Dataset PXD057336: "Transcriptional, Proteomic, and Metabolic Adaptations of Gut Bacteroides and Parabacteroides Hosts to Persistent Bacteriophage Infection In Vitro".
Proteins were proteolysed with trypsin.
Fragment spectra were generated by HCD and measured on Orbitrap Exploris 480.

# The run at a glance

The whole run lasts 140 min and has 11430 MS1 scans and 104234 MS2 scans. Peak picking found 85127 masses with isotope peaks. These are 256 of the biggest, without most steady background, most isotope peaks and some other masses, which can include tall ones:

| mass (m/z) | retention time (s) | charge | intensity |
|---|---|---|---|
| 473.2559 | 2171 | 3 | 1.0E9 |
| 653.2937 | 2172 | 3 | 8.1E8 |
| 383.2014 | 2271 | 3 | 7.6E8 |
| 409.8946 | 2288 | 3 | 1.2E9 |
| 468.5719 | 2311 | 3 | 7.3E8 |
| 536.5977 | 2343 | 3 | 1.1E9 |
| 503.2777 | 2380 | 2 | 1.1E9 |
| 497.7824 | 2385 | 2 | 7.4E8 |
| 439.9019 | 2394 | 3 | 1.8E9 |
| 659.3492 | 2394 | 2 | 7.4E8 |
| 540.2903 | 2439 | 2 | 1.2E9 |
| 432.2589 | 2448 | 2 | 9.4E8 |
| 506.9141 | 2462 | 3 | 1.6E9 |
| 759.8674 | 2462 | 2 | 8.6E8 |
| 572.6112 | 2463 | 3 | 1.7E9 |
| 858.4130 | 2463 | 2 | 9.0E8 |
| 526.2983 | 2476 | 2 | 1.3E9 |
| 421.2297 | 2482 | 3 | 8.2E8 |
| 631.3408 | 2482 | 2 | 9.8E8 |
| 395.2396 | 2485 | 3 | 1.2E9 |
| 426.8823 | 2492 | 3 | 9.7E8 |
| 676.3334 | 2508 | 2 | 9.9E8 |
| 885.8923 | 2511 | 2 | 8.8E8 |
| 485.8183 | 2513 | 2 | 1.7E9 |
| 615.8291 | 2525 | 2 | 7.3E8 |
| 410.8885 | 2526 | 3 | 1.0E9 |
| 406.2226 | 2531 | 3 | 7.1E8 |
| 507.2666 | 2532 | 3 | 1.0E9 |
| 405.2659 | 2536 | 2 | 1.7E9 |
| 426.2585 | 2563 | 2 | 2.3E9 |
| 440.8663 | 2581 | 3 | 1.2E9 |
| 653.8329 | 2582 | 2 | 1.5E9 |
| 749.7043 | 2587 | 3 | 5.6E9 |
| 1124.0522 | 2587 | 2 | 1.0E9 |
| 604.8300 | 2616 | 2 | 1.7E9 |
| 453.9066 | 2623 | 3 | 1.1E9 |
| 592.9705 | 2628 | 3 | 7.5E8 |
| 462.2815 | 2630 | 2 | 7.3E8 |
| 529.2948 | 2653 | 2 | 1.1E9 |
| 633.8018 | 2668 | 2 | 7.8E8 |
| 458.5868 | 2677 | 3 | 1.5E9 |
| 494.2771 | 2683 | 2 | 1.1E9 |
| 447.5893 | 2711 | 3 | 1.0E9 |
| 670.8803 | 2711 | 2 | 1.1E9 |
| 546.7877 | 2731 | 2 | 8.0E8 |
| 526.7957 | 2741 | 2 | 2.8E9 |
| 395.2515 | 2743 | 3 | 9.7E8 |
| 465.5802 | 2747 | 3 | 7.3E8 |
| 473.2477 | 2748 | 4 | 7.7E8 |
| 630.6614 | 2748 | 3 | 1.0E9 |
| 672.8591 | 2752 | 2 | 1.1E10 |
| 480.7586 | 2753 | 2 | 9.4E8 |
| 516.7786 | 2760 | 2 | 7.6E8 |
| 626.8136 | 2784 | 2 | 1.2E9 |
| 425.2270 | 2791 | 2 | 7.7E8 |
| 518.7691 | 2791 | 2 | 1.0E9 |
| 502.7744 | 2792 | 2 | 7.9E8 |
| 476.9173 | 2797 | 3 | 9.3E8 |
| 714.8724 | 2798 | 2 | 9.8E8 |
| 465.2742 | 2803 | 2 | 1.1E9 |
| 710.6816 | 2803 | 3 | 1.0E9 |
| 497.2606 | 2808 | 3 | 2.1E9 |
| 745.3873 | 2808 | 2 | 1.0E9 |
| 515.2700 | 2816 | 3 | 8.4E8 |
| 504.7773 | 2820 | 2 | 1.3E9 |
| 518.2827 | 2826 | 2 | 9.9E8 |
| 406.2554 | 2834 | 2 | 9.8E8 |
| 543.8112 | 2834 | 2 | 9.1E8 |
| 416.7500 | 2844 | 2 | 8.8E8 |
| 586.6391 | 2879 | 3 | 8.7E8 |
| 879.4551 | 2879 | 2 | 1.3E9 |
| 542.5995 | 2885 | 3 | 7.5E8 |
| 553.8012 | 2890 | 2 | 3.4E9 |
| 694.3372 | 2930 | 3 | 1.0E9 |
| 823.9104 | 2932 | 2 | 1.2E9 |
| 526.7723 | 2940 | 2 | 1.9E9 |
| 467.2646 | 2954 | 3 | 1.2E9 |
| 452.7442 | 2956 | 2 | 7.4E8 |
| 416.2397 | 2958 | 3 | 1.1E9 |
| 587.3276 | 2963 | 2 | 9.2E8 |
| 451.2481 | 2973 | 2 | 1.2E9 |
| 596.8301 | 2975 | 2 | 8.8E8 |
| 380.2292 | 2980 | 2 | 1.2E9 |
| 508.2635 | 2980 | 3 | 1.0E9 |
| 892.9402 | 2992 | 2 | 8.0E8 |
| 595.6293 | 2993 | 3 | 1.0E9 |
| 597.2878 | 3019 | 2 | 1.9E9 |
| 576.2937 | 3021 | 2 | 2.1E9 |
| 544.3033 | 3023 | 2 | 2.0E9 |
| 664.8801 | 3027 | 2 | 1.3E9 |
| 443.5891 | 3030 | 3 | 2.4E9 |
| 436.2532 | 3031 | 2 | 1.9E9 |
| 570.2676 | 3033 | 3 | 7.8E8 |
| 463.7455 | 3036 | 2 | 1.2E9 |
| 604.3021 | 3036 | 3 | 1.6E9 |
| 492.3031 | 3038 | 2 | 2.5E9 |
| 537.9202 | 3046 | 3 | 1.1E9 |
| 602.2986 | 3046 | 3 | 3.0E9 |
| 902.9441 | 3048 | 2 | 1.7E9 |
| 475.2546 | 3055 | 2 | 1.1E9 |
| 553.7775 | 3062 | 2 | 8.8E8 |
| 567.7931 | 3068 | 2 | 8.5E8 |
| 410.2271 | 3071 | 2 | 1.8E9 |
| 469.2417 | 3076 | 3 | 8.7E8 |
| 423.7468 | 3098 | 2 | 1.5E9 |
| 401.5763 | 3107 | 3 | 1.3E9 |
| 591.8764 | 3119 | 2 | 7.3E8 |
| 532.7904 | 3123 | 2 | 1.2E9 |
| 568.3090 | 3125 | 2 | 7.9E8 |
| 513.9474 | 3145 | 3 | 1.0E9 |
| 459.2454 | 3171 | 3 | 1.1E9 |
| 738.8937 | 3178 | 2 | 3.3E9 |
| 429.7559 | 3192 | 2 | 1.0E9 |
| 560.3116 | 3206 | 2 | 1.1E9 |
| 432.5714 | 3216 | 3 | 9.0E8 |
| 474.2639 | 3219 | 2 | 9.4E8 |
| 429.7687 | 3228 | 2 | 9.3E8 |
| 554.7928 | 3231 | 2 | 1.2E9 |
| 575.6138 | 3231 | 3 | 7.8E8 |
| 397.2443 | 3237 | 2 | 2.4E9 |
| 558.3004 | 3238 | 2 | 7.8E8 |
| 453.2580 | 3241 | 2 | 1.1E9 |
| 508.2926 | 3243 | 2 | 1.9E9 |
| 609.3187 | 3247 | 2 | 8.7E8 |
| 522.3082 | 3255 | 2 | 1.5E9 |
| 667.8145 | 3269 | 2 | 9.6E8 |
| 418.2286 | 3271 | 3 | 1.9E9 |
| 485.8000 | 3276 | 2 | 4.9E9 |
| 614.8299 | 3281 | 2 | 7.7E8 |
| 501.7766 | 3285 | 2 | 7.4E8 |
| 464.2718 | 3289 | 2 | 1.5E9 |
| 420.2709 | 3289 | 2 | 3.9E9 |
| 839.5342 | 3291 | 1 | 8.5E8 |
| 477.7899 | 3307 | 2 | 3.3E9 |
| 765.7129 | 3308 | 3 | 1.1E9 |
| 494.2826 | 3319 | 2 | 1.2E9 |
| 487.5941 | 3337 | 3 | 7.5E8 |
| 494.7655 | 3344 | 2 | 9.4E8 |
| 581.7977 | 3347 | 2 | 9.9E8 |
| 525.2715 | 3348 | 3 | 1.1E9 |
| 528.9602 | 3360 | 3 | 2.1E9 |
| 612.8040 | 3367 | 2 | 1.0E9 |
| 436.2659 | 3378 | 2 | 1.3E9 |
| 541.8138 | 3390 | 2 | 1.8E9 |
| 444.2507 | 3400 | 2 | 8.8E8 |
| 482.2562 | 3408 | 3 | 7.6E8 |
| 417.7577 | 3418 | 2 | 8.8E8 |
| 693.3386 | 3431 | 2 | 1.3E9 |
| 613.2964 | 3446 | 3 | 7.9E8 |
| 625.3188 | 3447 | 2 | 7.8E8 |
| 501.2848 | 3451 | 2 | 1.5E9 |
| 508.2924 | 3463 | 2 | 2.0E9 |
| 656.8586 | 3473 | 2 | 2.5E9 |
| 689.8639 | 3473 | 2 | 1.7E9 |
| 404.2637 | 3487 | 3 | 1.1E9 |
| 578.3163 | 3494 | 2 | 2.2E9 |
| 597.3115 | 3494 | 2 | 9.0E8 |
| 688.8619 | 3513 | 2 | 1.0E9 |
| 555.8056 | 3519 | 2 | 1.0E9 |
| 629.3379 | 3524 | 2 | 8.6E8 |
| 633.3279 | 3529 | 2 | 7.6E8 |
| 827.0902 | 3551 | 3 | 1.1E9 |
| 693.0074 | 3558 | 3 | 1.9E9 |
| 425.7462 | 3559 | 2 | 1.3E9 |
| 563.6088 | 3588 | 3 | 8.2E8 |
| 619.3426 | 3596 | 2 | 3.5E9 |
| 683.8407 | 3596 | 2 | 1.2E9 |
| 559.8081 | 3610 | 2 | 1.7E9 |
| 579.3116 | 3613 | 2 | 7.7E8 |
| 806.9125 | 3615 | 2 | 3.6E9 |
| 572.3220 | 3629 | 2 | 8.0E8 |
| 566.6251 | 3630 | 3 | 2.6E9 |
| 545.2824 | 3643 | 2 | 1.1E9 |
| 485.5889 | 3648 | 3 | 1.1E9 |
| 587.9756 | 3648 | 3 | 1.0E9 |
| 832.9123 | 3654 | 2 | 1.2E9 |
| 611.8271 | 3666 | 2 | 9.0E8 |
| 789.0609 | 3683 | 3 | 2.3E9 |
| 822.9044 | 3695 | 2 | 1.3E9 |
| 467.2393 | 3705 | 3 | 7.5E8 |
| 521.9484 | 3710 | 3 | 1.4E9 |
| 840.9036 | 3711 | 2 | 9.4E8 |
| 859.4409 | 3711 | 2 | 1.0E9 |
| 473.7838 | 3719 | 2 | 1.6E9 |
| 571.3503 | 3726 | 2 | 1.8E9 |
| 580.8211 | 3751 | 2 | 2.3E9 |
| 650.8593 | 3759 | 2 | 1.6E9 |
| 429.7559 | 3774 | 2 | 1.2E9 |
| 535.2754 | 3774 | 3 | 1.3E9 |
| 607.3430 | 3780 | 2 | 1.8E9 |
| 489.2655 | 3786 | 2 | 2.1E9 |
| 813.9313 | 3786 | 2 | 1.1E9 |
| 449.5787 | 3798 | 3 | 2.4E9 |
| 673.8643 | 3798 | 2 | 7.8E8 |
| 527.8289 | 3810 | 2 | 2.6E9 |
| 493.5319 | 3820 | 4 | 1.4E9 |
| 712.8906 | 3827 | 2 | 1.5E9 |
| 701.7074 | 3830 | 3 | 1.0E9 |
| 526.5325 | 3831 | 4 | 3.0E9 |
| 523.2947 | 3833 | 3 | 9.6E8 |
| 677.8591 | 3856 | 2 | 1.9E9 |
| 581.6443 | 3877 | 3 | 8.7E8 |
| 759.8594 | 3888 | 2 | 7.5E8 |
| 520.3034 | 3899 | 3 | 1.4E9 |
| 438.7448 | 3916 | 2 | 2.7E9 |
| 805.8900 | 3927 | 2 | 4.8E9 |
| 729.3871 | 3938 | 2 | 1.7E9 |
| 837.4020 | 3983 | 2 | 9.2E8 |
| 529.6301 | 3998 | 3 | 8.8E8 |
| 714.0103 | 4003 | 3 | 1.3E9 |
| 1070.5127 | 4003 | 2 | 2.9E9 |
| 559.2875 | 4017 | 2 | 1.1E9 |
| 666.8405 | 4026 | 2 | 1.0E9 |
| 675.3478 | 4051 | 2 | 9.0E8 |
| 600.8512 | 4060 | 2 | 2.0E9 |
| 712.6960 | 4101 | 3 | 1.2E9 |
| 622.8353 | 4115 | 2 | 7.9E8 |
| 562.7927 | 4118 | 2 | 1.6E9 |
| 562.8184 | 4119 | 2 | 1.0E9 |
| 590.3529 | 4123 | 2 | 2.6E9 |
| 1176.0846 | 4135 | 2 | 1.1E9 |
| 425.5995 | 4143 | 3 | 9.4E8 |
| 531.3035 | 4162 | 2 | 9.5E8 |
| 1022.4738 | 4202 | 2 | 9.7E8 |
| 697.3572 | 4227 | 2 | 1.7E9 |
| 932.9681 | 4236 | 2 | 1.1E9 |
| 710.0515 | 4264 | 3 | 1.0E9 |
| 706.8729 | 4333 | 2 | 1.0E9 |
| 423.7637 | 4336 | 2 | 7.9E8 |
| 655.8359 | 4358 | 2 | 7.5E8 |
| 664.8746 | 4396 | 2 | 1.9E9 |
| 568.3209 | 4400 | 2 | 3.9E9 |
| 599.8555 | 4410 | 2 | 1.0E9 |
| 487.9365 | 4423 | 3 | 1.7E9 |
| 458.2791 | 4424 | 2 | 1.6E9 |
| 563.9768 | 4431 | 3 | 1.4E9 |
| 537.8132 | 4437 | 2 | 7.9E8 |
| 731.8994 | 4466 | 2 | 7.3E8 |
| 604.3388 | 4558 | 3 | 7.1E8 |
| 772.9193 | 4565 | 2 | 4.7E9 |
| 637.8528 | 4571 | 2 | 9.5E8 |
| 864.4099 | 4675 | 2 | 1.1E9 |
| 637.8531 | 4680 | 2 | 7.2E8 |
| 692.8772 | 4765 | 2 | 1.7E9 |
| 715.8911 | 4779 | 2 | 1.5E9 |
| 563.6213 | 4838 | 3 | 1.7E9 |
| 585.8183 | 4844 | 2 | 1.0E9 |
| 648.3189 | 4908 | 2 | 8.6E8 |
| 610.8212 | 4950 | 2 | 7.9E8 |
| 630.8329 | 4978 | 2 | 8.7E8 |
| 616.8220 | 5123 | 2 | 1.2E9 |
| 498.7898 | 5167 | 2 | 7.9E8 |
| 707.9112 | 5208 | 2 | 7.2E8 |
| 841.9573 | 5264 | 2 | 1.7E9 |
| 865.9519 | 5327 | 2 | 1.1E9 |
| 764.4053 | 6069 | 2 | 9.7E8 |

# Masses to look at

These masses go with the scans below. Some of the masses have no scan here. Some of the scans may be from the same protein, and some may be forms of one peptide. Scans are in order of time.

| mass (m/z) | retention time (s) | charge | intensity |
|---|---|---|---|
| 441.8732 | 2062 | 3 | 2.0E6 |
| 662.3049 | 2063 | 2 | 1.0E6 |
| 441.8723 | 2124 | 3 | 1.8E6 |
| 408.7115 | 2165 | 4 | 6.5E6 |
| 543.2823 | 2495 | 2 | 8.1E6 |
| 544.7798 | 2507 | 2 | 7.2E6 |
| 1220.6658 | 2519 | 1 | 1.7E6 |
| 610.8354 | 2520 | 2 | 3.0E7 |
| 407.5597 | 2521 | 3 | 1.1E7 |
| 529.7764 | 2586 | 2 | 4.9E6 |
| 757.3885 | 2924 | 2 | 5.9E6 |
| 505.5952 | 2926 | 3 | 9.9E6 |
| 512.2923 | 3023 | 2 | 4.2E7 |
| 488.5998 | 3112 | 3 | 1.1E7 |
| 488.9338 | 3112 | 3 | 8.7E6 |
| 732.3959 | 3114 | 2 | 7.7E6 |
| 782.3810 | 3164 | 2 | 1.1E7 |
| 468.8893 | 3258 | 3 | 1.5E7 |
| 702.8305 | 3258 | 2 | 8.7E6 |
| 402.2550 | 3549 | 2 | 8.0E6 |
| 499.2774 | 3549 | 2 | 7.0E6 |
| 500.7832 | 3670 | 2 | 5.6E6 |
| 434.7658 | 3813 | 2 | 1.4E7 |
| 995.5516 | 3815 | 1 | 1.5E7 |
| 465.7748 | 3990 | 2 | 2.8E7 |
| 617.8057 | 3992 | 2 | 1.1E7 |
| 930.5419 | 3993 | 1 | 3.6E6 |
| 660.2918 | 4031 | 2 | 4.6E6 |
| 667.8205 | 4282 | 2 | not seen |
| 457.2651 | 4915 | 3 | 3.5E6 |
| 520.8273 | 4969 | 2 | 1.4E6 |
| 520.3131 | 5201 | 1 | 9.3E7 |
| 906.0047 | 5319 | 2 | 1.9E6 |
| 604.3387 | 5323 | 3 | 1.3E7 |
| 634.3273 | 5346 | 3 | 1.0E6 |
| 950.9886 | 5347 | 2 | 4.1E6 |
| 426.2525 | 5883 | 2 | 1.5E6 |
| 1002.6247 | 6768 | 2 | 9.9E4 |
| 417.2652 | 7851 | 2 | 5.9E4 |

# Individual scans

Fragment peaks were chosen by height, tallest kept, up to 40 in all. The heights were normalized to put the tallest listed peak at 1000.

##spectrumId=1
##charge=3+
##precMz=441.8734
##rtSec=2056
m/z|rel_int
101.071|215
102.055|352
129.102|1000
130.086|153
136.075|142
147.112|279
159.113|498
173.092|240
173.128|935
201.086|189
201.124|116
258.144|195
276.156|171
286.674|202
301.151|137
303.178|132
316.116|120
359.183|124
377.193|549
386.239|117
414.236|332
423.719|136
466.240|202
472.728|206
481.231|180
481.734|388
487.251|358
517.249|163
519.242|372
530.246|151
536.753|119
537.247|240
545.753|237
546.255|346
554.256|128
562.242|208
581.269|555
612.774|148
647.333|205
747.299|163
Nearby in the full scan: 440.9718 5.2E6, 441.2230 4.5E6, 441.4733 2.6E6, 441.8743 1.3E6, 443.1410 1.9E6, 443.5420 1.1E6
Annotated peaks:
102.055 → immonium E
136.075 → immonium Y
303.178 → y(3)
466.240 → y(4)
517.249 → b(4)
530.246 → y(9)-H2O 2+
581.269 → y(5)
612.774 → y(10) 2+
Candidates:
1. VM(ox)RNPEDYGAR, 85%
2. something unlisted, 15%

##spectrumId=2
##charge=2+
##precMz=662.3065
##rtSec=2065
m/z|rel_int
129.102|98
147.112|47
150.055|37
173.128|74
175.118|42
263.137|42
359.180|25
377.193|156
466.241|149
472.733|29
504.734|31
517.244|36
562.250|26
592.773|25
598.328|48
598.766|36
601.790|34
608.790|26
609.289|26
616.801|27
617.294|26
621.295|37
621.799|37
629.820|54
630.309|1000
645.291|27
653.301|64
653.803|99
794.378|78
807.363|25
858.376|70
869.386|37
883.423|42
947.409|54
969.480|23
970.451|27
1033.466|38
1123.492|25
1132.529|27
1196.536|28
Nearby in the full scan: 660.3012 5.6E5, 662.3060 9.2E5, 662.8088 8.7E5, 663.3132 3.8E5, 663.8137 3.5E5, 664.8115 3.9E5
Annotated peaks:
175.118 → y(1)
466.241 → y(4)
630.309 → p-CH4SO 2+
653.301 → p-H2O 2+
653.803 → p-NH3 2+
794.378 → b(7)-CH4SO
807.363 → y(7)
858.376 → b(7)
Candidates:
1. VM(ox)RNPEDYGAR, 90%

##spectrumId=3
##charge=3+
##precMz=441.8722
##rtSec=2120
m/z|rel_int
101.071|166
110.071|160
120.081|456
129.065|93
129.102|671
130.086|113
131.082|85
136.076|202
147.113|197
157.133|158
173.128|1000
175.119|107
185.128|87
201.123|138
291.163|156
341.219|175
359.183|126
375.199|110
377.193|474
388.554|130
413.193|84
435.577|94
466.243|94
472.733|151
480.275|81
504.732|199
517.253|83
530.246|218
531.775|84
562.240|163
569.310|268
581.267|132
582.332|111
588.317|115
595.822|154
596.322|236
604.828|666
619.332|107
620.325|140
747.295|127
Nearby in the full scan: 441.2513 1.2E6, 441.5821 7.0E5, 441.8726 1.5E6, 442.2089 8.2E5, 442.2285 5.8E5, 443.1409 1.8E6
The same precursor as scan 1. Shared peaks include that scan's b(4), y(4) and y(5).
Annotated peaks:
136.076 → immonium Y
175.119 → y(1)
466.243 → y(4)
517.253 → b(4)
530.246 → y(9)-H2O 2+
581.267 → y(5)
Candidates:
1. VM(ox)RNPEDYGAR, 90%

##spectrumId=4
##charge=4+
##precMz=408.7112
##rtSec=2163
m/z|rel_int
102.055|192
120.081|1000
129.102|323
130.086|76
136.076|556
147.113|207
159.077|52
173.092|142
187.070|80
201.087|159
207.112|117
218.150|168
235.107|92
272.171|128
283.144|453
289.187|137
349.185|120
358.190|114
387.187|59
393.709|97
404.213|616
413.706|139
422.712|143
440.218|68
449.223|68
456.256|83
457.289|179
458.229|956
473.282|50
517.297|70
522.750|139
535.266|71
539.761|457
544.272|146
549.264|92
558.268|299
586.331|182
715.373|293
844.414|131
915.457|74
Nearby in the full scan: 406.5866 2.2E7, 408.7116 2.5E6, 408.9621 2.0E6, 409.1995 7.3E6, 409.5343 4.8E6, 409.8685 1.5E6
Annotated peaks:
102.055 → immonium E
129.102 → y(1)-H2O
130.086 → y(1)-NH3
147.113 → y(1)
404.213 → p-H2O 4+
440.218 → b(4)-H2O
458.229 → b(4)
549.264 → b(9)-NH3 2+
586.331 → b(5)
Candidates:
1. SLQEKDREQEELK, 40%
2. DMVDSAPSAIKEGIAK, 25%
3. something unlisted, 35%
Probable second peptide in the scan: FYAEEEGKPR (3+), giving y(2) 272.171, y(4) 457.289, y(6) 715.373, y(7) 844.414, y(8) 915.457

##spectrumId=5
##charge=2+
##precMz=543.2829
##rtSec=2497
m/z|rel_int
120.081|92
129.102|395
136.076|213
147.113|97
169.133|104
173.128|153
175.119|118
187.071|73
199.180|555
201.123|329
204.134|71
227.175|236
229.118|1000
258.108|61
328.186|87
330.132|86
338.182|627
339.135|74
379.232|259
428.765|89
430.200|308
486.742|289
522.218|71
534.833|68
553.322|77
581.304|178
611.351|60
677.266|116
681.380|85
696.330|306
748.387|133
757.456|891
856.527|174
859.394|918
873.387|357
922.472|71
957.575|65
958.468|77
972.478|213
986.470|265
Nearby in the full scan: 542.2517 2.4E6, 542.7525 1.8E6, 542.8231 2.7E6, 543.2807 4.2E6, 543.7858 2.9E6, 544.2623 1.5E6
Annotated peaks:
136.076 → immonium Y
175.119 → y(1)
199.180 → a(2)
227.175 → b(2)
338.182 → y(2)
430.200 → y(6) 2+
486.742 → y(7) 2+
522.218 → YDKD internal
581.304 → y(4)
696.330 → y(5)
748.387 → b(6)
859.394 → y(6)
972.478 → y(7)
Candidates:
1. ILYDKDYR, 99%

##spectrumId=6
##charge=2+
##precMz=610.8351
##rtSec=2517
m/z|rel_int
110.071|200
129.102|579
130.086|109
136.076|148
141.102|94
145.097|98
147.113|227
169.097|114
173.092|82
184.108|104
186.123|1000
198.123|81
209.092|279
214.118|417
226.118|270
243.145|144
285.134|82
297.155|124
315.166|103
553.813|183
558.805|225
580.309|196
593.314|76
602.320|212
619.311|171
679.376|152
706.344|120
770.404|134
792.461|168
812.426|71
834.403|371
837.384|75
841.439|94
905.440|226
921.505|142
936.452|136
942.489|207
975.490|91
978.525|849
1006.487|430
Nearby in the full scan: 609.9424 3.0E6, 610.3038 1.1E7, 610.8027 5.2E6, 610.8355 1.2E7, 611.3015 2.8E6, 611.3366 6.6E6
Annotated peaks:
129.102 → y(1)-H2O
130.086 → y(1)-NH3
136.076 → immonium Y
147.113 → y(1)
226.118 → b(2)-NH3
243.145 → b(2)
553.813 → y(10) 2+
580.309 → y(5)
602.320 → p-NH3 2+
679.376 → y(6)
792.461 → y(7)
812.426 → b(8)
921.505 → y(8)
975.490 → b(9)
978.525 → y(9)
Candidates:
1. NKGELVGNYVK, 99%
Probable second peptide in the scan: NVTAGASPM(ox)DIK (2+), giving b(2) 214.118, b(3) 315.166, y(5) 619.311, y(6) 706.344, y(8) 834.403, y(9) 905.440, y(10) 1006.487

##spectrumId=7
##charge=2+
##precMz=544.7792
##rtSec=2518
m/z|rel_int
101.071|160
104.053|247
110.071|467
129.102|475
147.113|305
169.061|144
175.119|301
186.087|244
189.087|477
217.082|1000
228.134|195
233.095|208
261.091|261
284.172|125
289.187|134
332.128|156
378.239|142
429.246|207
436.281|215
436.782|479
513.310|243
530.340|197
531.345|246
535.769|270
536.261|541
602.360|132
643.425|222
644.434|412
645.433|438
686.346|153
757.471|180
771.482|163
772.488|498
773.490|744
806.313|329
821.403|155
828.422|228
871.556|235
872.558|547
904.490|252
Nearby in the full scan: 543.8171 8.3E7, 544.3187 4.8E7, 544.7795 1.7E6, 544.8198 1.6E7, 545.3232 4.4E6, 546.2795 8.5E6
Annotated peaks:
101.071 → a(1)
129.102 → y(1)-H2O
147.113 → y(1)
169.061 → b(2)-NH3
186.087 → b(2)
535.769 → p-H2O 2+
536.261 → p-NH3 2+
602.360 → y(5)
Candidates:
1. QGDWDAIRK, 90%

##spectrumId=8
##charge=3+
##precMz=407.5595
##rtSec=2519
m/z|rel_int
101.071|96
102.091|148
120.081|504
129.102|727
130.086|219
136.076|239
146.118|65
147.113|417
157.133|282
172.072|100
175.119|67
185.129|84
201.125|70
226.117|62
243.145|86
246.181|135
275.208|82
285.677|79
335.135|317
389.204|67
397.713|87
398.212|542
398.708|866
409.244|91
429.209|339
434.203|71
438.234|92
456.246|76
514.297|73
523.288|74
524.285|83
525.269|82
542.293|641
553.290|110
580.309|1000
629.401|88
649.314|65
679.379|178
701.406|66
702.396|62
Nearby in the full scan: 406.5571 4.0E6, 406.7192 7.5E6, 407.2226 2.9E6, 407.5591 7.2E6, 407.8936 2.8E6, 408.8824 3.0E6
The same neutral mass as scan 6, at another charge and at about the same time. The peaks in common include scan 6's b(2), y(1), y(5) and y(6).
Annotated peaks:
129.102 → y(1)-H2O
130.086 → y(1)-NH3
136.076 → immonium Y
147.113 → y(1)
172.072 → GN internal
226.117 → b(2)-NH3
243.145 → b(2)
246.181 → y(2)
335.135 → GNY internal
397.713 → b(8)-H2O 2+
409.244 → y(3)
429.209 → b(4)
434.203 → VGNY internal
514.297 → a(5)
523.288 → y(4)
524.285 → b(5)-H2O
525.269 → b(5)-NH3
542.293 → b(5)
580.309 → y(5)
679.379 → y(6)
Candidates:
1. NKGELVGNYVK, 99%

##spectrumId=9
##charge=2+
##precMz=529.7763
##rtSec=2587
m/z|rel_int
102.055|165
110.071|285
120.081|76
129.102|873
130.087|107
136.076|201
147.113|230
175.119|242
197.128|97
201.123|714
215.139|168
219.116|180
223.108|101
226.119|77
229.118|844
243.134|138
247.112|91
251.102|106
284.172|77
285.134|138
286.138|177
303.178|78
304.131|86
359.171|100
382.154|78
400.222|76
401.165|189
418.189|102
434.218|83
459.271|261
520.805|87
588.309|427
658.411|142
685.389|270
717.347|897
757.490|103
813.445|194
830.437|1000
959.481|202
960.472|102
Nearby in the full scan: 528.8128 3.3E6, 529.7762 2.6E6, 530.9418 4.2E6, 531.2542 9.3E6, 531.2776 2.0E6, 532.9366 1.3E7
Annotated peaks:
102.055 → immonium E
175.119 → y(1)
201.123 → a(2)
215.139 → EI-CO internal
229.118 → b(2)
243.134 → EI internal
286.138 → EGV internal
303.178 → y(2)
459.271 → y(4)
588.309 → y(5)
717.347 → y(6)
830.437 → y(7)
959.481 → y(8)
Candidates:
1. VEIEEGVQR, 99%

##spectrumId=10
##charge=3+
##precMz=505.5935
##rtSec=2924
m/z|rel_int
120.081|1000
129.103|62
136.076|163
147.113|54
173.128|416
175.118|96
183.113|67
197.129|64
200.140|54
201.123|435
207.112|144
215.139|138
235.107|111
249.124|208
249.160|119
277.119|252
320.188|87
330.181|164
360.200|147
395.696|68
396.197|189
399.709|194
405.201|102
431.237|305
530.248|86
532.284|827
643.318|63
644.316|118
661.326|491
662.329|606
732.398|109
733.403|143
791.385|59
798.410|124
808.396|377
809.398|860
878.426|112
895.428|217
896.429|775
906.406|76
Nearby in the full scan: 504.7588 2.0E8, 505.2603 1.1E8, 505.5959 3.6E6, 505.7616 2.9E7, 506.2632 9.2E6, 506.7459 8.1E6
Annotated peaks:
175.118 → y(1)
215.139 → a(2)
399.709 → y(7) 2+
530.248 → y(9) 2+
661.326 → b(12)-H2O 2+
798.410 → y(7)
Candidates:
1. EIVLC(cam)TPPDKEGR with an M+1 precursor, 35%
2. something unlisted, 65%

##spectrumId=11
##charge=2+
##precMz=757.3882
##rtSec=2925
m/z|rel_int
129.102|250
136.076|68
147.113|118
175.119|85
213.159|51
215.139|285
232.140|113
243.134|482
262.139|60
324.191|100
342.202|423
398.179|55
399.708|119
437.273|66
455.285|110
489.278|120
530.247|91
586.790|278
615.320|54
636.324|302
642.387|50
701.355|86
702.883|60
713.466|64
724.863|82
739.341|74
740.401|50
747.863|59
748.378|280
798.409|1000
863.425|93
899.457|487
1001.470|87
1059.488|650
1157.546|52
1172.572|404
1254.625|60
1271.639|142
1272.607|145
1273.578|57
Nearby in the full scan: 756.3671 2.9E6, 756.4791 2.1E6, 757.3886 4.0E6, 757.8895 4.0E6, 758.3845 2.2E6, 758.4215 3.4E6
Annotated peaks:
175.119 → y(1)
213.159 → IV internal
215.139 → a(2)
232.140 → y(2)
243.134 → b(2)
324.191 → b(3)-H2O
342.202 → b(3)
399.708 → y(7) 2+
437.273 → b(4)-H2O
455.285 → b(4)
489.278 → y(4)
530.247 → y(9) 2+
586.790 → y(10) 2+
615.320 → b(5)
636.324 → y(11) 2+
701.355 → y(6)
748.378 → p-H2O 2+
798.409 → y(7)
899.457 → y(8)
1059.488 → y(9)
1172.572 → y(10)
1271.639 → y(11)
Candidates:
1. EIVLC(cam)TPPDKEGR, 99%

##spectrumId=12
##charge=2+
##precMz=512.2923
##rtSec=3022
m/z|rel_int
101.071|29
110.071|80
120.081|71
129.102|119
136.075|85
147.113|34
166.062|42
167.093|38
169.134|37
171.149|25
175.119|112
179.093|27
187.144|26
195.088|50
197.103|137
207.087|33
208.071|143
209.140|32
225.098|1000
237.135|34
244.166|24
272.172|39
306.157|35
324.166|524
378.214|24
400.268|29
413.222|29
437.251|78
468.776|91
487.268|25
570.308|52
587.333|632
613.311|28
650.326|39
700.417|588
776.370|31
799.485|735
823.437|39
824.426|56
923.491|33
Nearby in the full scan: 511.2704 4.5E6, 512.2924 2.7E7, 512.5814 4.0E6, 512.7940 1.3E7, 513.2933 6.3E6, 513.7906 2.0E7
Annotated peaks:
110.071 → immonium H
175.119 → y(1)
197.103 → a(2)
207.087 → b(2)-H2O
209.140 → HV-CO internal
225.098 → b(2)
237.135 → HV internal
306.157 → b(3)-H2O
324.166 → b(3)
413.222 → LPAM internal
437.251 → b(4)
468.776 → y(8) 2+
570.308 → y(5)-NH3
587.333 → y(5)
700.417 → y(6)
799.485 → y(7)
Candidates:
1. SHVLPAMIR, 99%

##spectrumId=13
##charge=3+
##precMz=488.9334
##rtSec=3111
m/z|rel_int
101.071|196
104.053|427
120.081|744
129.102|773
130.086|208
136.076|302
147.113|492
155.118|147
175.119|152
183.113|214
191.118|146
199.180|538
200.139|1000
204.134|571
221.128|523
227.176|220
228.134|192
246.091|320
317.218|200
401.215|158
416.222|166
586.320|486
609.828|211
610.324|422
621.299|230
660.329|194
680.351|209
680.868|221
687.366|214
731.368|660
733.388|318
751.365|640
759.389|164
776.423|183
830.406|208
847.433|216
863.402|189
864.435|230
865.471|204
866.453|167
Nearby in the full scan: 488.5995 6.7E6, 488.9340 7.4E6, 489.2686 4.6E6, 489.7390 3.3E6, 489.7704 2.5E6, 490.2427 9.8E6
Annotated peaks:
101.071 → immonium Q
129.102 → y(1)-H2O
130.086 → y(1)-NH3
136.076 → immonium Y
147.113 → y(1)
200.139 → a(2)
204.134 → y(2)
228.134 → b(2)
317.218 → y(3)
609.828 → y(11)-H2O 2+
610.324 → y(11)-NH3 2+
865.471 → y(8)
Candidates:
1. NLQDKGYTNLIGK with an M+1 precursor, 90%

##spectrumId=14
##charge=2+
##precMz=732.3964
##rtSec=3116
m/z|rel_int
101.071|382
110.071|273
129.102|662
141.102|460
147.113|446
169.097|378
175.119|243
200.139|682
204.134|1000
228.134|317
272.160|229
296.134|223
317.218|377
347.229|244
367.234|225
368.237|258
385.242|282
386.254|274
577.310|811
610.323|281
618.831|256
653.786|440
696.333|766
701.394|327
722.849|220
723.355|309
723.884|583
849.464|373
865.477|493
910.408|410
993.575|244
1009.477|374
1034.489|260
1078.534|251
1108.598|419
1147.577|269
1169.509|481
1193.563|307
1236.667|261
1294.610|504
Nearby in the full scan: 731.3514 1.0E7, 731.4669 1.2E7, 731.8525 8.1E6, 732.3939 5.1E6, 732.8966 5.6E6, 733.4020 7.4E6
Annotated peaks:
101.071 → immonium Q
129.102 → y(1)-H2O
147.113 → y(1)
200.139 → a(2)
204.134 → y(2)
228.134 → b(2)
317.218 → y(3)
610.323 → y(11)-NH3 2+
618.831 → y(11) 2+
723.884 → p-NH3 2+
865.477 → y(8)
993.575 → y(9)
1034.489 → b(9)
1108.598 → y(10)
1147.577 → b(10)
1236.667 → y(11)
Candidates:
1. NLQDKGYTNLIGK, 99%

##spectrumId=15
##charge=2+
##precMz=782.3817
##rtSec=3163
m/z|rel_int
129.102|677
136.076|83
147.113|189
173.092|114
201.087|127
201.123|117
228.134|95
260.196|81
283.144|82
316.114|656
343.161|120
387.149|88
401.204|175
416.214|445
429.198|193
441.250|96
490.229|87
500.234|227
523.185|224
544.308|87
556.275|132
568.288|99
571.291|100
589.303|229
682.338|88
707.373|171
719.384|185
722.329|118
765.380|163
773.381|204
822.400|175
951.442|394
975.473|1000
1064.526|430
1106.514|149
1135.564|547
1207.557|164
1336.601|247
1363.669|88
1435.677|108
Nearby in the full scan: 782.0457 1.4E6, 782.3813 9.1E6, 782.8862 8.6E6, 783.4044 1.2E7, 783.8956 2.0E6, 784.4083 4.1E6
Annotated peaks:
129.102 → y(1)-H2O
147.113 → y(1)
571.291 → b(5)-H2O
589.303 → b(5)
722.329 → y(5)
773.381 → p-H2O 2+
975.473 → y(8)
1106.514 → y(9)
1207.557 → y(10)
1336.601 → y(11)
1435.677 → y(12)
Candidates:
1. KVETMPGVTC(cam)WQK, 90%
Probable second peptide in the scan: AEDIALEDYKPGDK (2+), giving b(2) 201.087, b(3) 316.114, y(4) 416.214, b(4) 429.198, b(5) 500.234, y(5) 544.308, y(6) 707.373, y(7) 822.400, y(8) 951.442, y(9) 1064.526, y(10) 1135.564, y(12) 1363.669

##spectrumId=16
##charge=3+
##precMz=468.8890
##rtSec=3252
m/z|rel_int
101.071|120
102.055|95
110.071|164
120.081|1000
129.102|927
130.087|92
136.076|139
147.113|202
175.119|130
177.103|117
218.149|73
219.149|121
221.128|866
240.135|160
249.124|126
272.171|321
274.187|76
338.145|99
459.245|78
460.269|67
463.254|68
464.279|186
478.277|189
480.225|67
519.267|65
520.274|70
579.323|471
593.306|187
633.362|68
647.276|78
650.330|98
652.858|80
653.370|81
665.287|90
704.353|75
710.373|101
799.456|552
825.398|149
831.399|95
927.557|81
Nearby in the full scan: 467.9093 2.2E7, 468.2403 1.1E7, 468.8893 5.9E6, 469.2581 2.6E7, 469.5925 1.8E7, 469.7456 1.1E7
Annotated peaks:
102.055 → immonium E
110.071 → immonium H
120.081 → immonium F
175.119 → y(1)
274.187 → y(2)
338.145 → b(3)
460.269 → y(4)-H2O
478.277 → y(4)
593.306 → y(5)
647.276 → b(6)-H2O
665.287 → b(6)
Candidates:
1. AEHPETFDGFVR, 99%

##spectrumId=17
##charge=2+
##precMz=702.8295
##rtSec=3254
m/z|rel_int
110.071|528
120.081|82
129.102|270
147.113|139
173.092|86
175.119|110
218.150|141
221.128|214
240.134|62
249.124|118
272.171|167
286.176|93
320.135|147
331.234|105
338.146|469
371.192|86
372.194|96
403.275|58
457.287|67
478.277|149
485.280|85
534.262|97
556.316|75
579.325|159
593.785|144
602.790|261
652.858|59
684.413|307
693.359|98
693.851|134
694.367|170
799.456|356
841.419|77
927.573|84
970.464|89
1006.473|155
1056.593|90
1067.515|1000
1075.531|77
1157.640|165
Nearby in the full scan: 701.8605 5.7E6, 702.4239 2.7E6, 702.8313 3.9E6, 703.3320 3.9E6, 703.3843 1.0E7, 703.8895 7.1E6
Same neutral mass as scan 16, at another charge and at about the same time. Recurring here: scan 16's b(3), y(1) and y(4).
Annotated peaks:
110.071 → immonium H
120.081 → immonium F
173.092 → a(2)
175.119 → y(1)
320.135 → b(3)-H2O
338.146 → b(3)
478.277 → y(4)
534.262 → y(9) 2+
593.785 → y(10)-H2O 2+
602.790 → y(10) 2+
841.419 → y(7)
970.464 → y(8)
1067.515 → y(9)
Candidates:
1. AEHPETFDGFVR, 99%
Probable second peptide in the scan: TFTEKPELELAK (2+), giving y(1) 147.113, y(2) 218.150, b(2) 249.124, y(3) 331.234, y(7) 799.456, y(9) 1056.593, b(9) 1075.531, y(10) 1157.640

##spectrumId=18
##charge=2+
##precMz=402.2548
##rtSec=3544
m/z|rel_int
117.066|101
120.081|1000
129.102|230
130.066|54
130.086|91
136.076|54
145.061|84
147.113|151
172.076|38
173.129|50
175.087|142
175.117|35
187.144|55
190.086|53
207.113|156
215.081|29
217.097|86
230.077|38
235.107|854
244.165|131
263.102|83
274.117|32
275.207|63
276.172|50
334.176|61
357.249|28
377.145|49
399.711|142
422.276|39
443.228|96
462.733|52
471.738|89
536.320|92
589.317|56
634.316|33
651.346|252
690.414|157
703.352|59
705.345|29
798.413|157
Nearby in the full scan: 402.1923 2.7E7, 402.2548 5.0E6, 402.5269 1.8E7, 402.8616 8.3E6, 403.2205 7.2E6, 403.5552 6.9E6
Annotated peaks:
129.102 → y(1)-H2O
130.086 → y(1)-NH3
136.076 → immonium Y
147.113 → y(1)
244.165 → y(2)
334.176 → b(3)
357.249 → y(3)
690.414 → y(6)
Candidates:
1. IGYILPK, 45%
2. LGYLIPK, 45%
3. something unlisted, 10%
Probable second peptide in the scan: DFGSFDNFKK (3+), giving b(2) 263.102, y(2) 275.207, y(3) 422.276, y(4) 536.320, y(5) 651.346, y(6) 798.413

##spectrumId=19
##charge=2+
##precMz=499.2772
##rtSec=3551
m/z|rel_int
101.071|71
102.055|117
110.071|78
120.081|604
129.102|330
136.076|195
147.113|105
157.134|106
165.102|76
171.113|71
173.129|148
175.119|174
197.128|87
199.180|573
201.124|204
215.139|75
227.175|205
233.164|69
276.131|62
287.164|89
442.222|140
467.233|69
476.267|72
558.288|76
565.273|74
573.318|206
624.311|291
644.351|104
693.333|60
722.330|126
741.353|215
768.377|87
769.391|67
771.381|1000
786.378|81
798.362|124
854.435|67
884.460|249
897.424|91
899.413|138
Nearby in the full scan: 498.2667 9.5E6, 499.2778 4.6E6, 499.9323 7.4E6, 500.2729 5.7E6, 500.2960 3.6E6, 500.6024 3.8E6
Annotated peaks:
101.071 → immonium Q
120.081 → immonium F
136.076 → immonium Y
175.119 → y(1)
199.180 → a(2)
227.175 → b(2)
624.311 → y(5)
771.381 → y(6)
884.460 → y(7)
Candidates:
1. ILFGQTYR, 98%
Probable second peptide in the scan: VRPDDSAIAPMIGR (3+), giving y(4) 476.267, y(5) 573.318, y(6) 644.351, b(7) 741.353, b(8) 854.435

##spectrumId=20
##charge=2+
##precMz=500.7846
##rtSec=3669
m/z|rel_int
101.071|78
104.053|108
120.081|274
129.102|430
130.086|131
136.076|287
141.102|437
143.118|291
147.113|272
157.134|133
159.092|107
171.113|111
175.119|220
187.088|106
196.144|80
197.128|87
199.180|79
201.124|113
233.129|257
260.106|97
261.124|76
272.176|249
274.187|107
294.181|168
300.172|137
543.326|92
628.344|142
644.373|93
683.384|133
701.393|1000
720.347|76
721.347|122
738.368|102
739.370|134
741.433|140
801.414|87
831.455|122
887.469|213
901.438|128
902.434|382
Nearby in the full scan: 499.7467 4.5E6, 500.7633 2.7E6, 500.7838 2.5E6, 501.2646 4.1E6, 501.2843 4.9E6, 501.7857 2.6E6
Annotated peaks:
159.092 → immonium W
175.119 → y(1)
272.176 → a(2)
300.172 → b(2)
543.326 → y(5)
644.373 → y(6)
683.384 → y(7)-H2O
701.393 → y(7)
887.469 → y(8)
Candidates:
1. LWGTGTPLR, 99%

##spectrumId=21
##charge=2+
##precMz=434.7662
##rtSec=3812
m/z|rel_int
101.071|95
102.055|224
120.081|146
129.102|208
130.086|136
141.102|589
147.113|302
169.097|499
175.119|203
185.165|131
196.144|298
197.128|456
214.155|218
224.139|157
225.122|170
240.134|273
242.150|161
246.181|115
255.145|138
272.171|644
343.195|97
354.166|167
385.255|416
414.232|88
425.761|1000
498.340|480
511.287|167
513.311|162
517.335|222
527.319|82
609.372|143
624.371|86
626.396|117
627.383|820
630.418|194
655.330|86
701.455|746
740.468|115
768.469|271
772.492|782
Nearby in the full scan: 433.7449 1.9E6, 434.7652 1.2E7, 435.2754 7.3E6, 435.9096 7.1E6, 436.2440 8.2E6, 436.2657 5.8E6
Annotated peaks:
101.071 → a(1)
102.055 → immonium E
175.119 → y(1)
214.155 → a(2)
224.139 → b(2)-H2O
225.122 → b(2)-NH3
242.150 → b(2)
255.145 → y(2)-NH3
272.171 → y(2)
343.195 → a(3)
354.166 → b(3)-NH3
385.255 → y(3)
425.761 → p-H2O 2+
498.340 → y(4)
609.372 → y(5)-H2O
627.383 → y(5)
740.468 → y(6)
Candidates:
1. QLELLPR, 99%

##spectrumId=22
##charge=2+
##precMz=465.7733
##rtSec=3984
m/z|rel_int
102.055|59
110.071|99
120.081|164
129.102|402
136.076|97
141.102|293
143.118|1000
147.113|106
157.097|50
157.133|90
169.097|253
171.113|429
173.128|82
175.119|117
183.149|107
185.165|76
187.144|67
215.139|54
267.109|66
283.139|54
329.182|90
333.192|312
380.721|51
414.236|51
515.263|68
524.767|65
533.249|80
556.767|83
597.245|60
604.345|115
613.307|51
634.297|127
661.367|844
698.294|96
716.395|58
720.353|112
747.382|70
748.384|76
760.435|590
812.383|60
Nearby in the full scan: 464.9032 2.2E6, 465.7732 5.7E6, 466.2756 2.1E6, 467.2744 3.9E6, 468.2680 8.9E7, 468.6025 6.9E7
Annotated peaks:
129.102 → y(1)-H2O
143.118 → a(2)
147.113 → y(1)
157.097 → VG internal
171.113 → b(2)
329.182 → GSAI internal
333.192 → y(2)
380.721 → y(7) 2+
414.236 → b(5)
604.345 → y(5)
661.367 → y(6)
760.435 → y(7)
Candidates:
1. GLVGSAIWK, 99%

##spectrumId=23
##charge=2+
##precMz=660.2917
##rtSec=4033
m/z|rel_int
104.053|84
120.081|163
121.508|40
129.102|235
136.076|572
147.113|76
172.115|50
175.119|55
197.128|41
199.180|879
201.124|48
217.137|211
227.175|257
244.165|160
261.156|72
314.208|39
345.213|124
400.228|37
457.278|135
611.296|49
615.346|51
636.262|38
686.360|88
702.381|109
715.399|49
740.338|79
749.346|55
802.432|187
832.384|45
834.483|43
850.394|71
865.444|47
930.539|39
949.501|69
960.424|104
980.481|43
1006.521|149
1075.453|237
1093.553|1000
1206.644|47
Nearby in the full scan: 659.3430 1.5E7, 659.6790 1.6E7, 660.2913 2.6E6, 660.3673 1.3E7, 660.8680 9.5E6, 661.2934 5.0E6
Annotated peaks:
104.053 → immonium M
136.076 → immonium Y
175.119 → y(1)
217.137 → a(2)
611.296 → y(5)
740.338 → y(6)
960.424 → y(8)
1075.453 → y(9)
Candidates:
1. MLDGYEYMAAR, 99%
Probable second peptide in the scan: LISGFSEQITPK (2+), giving y(1) 147.113, b(2) 227.175, y(2) 244.165, b(3) 314.208, y(3) 345.213, y(6) 715.399, y(7) 802.432, y(8) 949.501, y(9) 1006.521, y(10) 1093.553, y(11) 1206.644

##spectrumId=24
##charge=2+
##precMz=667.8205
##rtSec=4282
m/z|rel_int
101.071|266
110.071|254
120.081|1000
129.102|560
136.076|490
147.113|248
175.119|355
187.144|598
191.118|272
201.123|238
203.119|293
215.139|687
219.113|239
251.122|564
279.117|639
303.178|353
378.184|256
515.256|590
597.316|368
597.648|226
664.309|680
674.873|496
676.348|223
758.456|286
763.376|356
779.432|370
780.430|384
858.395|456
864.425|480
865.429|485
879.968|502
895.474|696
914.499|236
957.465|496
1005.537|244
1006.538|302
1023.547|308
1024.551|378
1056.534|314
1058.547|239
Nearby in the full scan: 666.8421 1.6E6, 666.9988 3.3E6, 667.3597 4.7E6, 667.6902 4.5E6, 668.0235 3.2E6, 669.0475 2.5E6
Annotated peaks:
101.071 → immonium Q
120.081 → immonium F
175.119 → y(1)
251.122 → a(2)
279.117 → b(2)
303.178 → y(2)
378.184 → b(3)
515.256 → y(4)
858.395 → y(7)
957.465 → y(8)
1056.534 → y(9)
Candidates:
1. FMVVEVDPDQR, 90%
Probable second peptide in the scan: ELTSRPLPEITVTQEMR (3+), giving y(5) 664.309, y(6) 763.376, y(7) 864.425, b(9) 1023.547

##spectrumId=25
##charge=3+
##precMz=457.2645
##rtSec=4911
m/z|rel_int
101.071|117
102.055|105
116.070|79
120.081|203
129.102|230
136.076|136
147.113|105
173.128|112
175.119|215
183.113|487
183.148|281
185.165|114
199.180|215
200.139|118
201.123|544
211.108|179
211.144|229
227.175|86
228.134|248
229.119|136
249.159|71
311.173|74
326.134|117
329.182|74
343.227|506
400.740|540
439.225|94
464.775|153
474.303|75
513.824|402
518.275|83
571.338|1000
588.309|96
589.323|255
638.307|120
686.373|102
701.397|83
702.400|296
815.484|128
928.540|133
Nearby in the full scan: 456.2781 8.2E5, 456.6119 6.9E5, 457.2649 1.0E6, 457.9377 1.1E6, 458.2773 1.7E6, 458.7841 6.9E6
Annotated peaks:
102.055 → a(1)
175.119 → y(1)
199.180 → LL-CO internal
201.123 → a(2)
211.108 → b(2)-H2O
227.175 → LL internal
229.119 → b(2)
326.134 → b(3)-H2O
343.227 → y(6) 2+
400.740 → y(7) 2+
513.824 → y(9) 2+
571.338 → y(10) 2+
Candidates:
1. EVDLLDAIAVRR, 90%

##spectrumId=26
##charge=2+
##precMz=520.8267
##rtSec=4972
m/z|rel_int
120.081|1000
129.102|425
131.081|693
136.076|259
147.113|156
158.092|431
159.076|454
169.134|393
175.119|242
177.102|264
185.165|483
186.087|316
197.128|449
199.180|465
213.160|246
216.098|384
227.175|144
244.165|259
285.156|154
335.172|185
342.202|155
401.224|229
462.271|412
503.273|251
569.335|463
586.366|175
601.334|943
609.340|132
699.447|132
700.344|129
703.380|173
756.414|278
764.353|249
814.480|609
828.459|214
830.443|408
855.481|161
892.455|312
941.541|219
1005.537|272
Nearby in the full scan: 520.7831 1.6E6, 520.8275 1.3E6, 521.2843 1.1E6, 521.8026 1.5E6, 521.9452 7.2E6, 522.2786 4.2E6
Annotated peaks:
158.092 → y(1)-NH3
175.119 → y(1)
199.180 → a(2)
227.175 → b(2)
342.202 → b(3)
569.335 → y(5)-NH3
586.366 → y(5)
699.447 → y(6)
814.480 → y(7)
Candidates:
1. IIDILLNAR, 99%
Probable second peptide in the scan: NAVFFPAFK (2+), giving y(1) 147.113, b(2) 186.087, b(3) 285.156, y(4) 462.271, y(5) 609.340, y(7) 855.481

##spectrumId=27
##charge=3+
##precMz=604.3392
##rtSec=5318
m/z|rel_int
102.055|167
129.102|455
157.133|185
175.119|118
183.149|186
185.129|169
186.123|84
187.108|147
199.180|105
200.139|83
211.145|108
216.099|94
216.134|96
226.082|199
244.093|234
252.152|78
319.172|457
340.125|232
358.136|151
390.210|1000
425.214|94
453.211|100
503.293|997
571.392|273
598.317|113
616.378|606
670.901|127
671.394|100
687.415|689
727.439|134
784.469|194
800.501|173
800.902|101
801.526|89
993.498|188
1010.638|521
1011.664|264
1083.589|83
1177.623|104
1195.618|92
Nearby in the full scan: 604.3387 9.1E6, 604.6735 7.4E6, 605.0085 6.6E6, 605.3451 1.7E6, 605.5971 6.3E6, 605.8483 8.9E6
Annotated peaks:
102.055 → a(1)
157.133 → IA-CO internal
175.119 → y(1)
183.149 → PI-CO internal
185.129 → IA internal
211.145 → PI internal
216.099 → a(2)
216.134 → SK internal
226.082 → b(2)-H2O
244.093 → b(2)
252.152 → y(5) 2+
319.172 → y(3)
340.125 → b(3)-H2O
358.136 → b(3)
390.210 → y(4)
453.211 → b(4)-H2O
503.293 → y(5)
598.317 → b(11) 2+
616.378 → y(6)
670.901 → y(13) 2+
687.415 → y(7)
727.439 → y(14) 2+
784.469 → y(15) 2+
800.501 → y(8)
993.498 → b(9)-H2O
1010.638 → y(10)
1177.623 → b(11)-H2O
1195.618 → b(11)
Candidates:
1. ENNLDSKPIIALLAGSR, 99%

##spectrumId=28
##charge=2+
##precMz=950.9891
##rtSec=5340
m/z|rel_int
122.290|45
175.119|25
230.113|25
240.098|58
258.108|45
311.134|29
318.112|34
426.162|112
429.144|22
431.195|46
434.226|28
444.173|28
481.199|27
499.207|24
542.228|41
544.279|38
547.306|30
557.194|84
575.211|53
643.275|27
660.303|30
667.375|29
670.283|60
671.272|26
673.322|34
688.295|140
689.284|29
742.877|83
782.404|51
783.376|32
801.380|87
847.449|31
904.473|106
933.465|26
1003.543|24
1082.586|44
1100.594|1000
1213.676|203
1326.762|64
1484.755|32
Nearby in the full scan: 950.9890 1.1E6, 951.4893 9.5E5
Annotated peaks:
230.113 → a(2)
240.098 → b(2)-H2O
258.108 → b(2)
311.134 → b(3)-H2O
318.112 → ADM internal
426.162 → b(4)-H2O
431.195 → ADML internal
434.226 → y(4)
444.173 → b(4)
547.306 → y(5)
575.211 → b(5)
660.303 → a(6)
670.283 → b(6)-H2O
671.272 → b(6)-NH3
688.295 → b(6)
783.376 → b(7)-H2O
801.380 → b(7)
847.449 → y(9)
904.473 → y(10)
1003.543 → y(11)
1082.586 → y(12)-H2O
1100.594 → y(12)
1213.676 → y(13)
1326.762 → y(14)
Candidates:
1. EQADMLLPVGGGSVIDTAK, 99%

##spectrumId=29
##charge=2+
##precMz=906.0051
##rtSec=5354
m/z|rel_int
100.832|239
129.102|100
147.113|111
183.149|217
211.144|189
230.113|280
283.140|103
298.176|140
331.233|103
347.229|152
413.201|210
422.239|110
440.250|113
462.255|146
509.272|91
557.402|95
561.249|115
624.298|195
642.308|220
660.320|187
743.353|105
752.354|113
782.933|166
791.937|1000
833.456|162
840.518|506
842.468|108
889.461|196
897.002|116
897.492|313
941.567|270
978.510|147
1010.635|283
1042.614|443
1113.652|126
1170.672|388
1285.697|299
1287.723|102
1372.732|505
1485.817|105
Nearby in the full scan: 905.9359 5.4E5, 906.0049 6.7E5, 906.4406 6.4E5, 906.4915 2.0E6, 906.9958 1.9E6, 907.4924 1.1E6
Annotated peaks:
897.002 → p-H2O 2+
897.492 → p-NH3 2+
1010.635 → y(10)
Candidates:
1. ENNLDSKPIIALLAGSR, 60%
2. something unlisted, 40%

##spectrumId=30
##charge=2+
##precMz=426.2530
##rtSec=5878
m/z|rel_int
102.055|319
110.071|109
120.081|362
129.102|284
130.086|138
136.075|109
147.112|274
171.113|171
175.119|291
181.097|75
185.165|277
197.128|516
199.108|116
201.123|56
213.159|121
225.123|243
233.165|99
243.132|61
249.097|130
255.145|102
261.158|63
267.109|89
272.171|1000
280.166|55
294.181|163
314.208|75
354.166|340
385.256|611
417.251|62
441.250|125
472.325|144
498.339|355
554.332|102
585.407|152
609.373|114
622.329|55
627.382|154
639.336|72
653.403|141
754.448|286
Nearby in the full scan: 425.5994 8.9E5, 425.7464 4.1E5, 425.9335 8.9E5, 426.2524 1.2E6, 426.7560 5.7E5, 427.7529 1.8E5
Relative to scan 21, the neutral mass is about 17.03 Da lighter. Recurring here: that scan's y(1), y(2), y(3), y(4) and y(5). Moved by the same mass: that scan's b(2) to 225.123.
Annotated peaks:
102.055 → immonium E
175.119 → y(1)
197.128 → a(2)
225.123 → b(2)
243.132 → LE internal
255.145 → y(2)-NH3
272.171 → y(2)
354.166 → b(3)
385.256 → y(3)
417.251 → p-H2O 2+
498.339 → y(4)
609.373 → y(5)-H2O
627.382 → y(5)
Candidates:
1. (pyro)-QLELLPR, 99%

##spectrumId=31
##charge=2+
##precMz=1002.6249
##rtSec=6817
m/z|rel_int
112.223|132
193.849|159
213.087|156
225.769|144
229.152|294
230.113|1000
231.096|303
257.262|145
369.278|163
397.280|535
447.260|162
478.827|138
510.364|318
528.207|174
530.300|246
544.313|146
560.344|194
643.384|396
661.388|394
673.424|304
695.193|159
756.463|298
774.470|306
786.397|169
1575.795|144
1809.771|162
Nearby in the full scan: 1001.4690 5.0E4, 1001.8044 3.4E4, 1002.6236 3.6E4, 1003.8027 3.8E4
Annotated peaks:
397.280 → b(4)
Candidates:
1. IVIAEVITKGLNHSIIKR, 50%
2. something unlisted, 50%

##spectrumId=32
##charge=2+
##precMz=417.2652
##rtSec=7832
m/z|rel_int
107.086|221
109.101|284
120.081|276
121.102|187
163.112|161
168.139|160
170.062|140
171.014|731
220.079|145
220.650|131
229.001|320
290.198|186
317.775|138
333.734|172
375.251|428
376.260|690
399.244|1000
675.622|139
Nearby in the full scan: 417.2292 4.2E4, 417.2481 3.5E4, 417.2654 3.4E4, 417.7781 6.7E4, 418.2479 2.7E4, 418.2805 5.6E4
Annotated peaks: none made
Candidates: unidentified

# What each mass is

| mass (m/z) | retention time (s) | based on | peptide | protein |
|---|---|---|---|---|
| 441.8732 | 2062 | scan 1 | VM(ox)RNPEDYGAR | Iron-containing alcohol dehydrogenase (A0AAQ0LKU4) |
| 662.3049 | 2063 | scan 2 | VM(ox)RNPEDYGAR | Iron-containing alcohol dehydrogenase (A0AAQ0LKU4) |
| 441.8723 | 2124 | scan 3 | VM(ox)RNPEDYGAR | Iron-containing alcohol dehydrogenase (A0AAQ0LKU4) |
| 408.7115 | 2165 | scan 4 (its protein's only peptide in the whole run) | SLQEKDREQEELK (only a guess) | Tetratricopeptide repeat protein (A0A5C6KA50), if the peptide is right (rests on one peptide) |
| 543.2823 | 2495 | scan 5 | ILYDKDYR | lpxB |
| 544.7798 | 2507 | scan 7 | QGDWDAIRK | fcl |
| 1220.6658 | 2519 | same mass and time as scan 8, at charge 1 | NKGELVGNYVK | Iron-containing alcohol dehydrogenase (A0AAQ0LKU4) |
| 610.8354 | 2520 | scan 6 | NKGELVGNYVK | Iron-containing alcohol dehydrogenase (A0AAQ0LKU4) |
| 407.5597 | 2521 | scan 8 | NKGELVGNYVK | Iron-containing alcohol dehydrogenase (A0AAQ0LKU4) |
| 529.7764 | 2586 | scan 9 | VEIEEGVQR | fcl |
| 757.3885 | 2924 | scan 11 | EIVLC(cam)TPPDKEGR | hisD |
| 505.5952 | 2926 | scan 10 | EIVLC(cam)TPPDKEGR with an M+1 precursor (only a guess) | hisD, if the peptide is right |
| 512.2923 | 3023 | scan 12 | SHVLPAMIR | fcl |
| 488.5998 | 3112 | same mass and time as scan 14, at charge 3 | NLQDKGYTNLIGK | fcl |
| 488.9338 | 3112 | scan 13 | NLQDKGYTNLIGK with an M+1 precursor | fcl |
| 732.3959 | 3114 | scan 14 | NLQDKGYTNLIGK | fcl |
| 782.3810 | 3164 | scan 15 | KVETMPGVTC(cam)WQK | hisD |
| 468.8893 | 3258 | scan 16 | AEHPETFDGFVR | lpxB |
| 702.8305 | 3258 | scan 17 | AEHPETFDGFVR | lpxB |
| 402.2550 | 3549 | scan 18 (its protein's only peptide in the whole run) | IGYILPK (I or L uncertain) | Chloramphenicol resistance protein (A0A414LL82) (rests on one peptide) |
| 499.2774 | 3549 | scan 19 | ILFGQTYR | lpxB |
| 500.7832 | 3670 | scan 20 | LWGTGTPLR | fcl |
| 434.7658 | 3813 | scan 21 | QLELLPR | hisD |
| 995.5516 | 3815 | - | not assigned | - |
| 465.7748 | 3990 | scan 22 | GLVGSAIWK | fcl |
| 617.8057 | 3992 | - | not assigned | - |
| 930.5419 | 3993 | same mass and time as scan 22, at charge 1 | GLVGSAIWK | fcl |
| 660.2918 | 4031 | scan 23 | MLDGYEYMAAR | lpxB |
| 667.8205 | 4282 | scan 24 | FMVVEVDPDQR | Alpha-amylase (A0A6N2XF94) |
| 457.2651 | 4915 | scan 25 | EVDLLDAIAVRR | fcl |
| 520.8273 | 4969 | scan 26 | IIDILLNAR | Alpha-amylase (A0A6N2XF94) |
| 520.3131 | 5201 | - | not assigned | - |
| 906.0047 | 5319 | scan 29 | ENNLDSKPIIALLAGSR (uncertain) | lpxB, if the peptide is right |
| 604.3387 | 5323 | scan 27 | ENNLDSKPIIALLAGSR | lpxB |
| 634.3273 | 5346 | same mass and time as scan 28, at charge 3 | EQADMLLPVGGGSVIDTAK | Iron-containing alcohol dehydrogenase (A0AAQ0LKU4) |
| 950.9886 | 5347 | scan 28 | EQADMLLPVGGGSVIDTAK | Iron-containing alcohol dehydrogenase (A0AAQ0LKU4) |
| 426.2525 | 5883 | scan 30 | (pyro)-QLELLPR | hisD |
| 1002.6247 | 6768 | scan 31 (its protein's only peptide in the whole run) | IVIAEVITKGLNHSIIKR (uncertain) | Bacteriocin maturation radical SAM protein 1 (A0A174P5Z4), if the peptide is right (rests on one peptide) |
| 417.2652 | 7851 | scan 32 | not assigned | - |

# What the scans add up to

- Scans 1, 2, 3, 6, 8 and 28: 3 peptides of Iron-containing alcohol dehydrogenase (DWX27_18625, A0AAQ0LKU4, Bacteroides intestinalis). These scans cover residues 88-106, 233-243 and 366-376 of its 393 residues.
- Scans 5, 16, 17, 19, 23 and 27: 5 peptides of Lipid-A-disaccharide synthase (lpxB, A0AAQ0RRR3, Bacteroides intestinalis). These scans cover residues 173-201, 248-255, 338-345 and 348-358 of its 378 residues. Scan 29 may belong here too.
- Scans 7, 9, 12, 13, 14, 20, 22 and 25: 7 peptides of GDP-L-fucose synthase (fcl, A0A6N2RPF8, Bacteroides intestinalis). These scans cover residues 15-36, 40-51, 180-188, 198-206, 241-249 and 342-350 of its 358 residues.
- Scans 11, 15, 21 and 30: 3 peptides of Histidinol dehydrogenase (hisD, A0A412P3Y8, Bacteroides intestinalis). These scans cover residues 102-114, 150-162 and 284-290 of its 426 residues. Scan 10 may belong here too.
- Scans 24 and 26: 2 peptides of Alpha-amylase (BILFYP9_04620, A0A6N2XF94, Bacteroides intestinalis). These scans cover residues 114-124 and 380-388 of its 481 residues.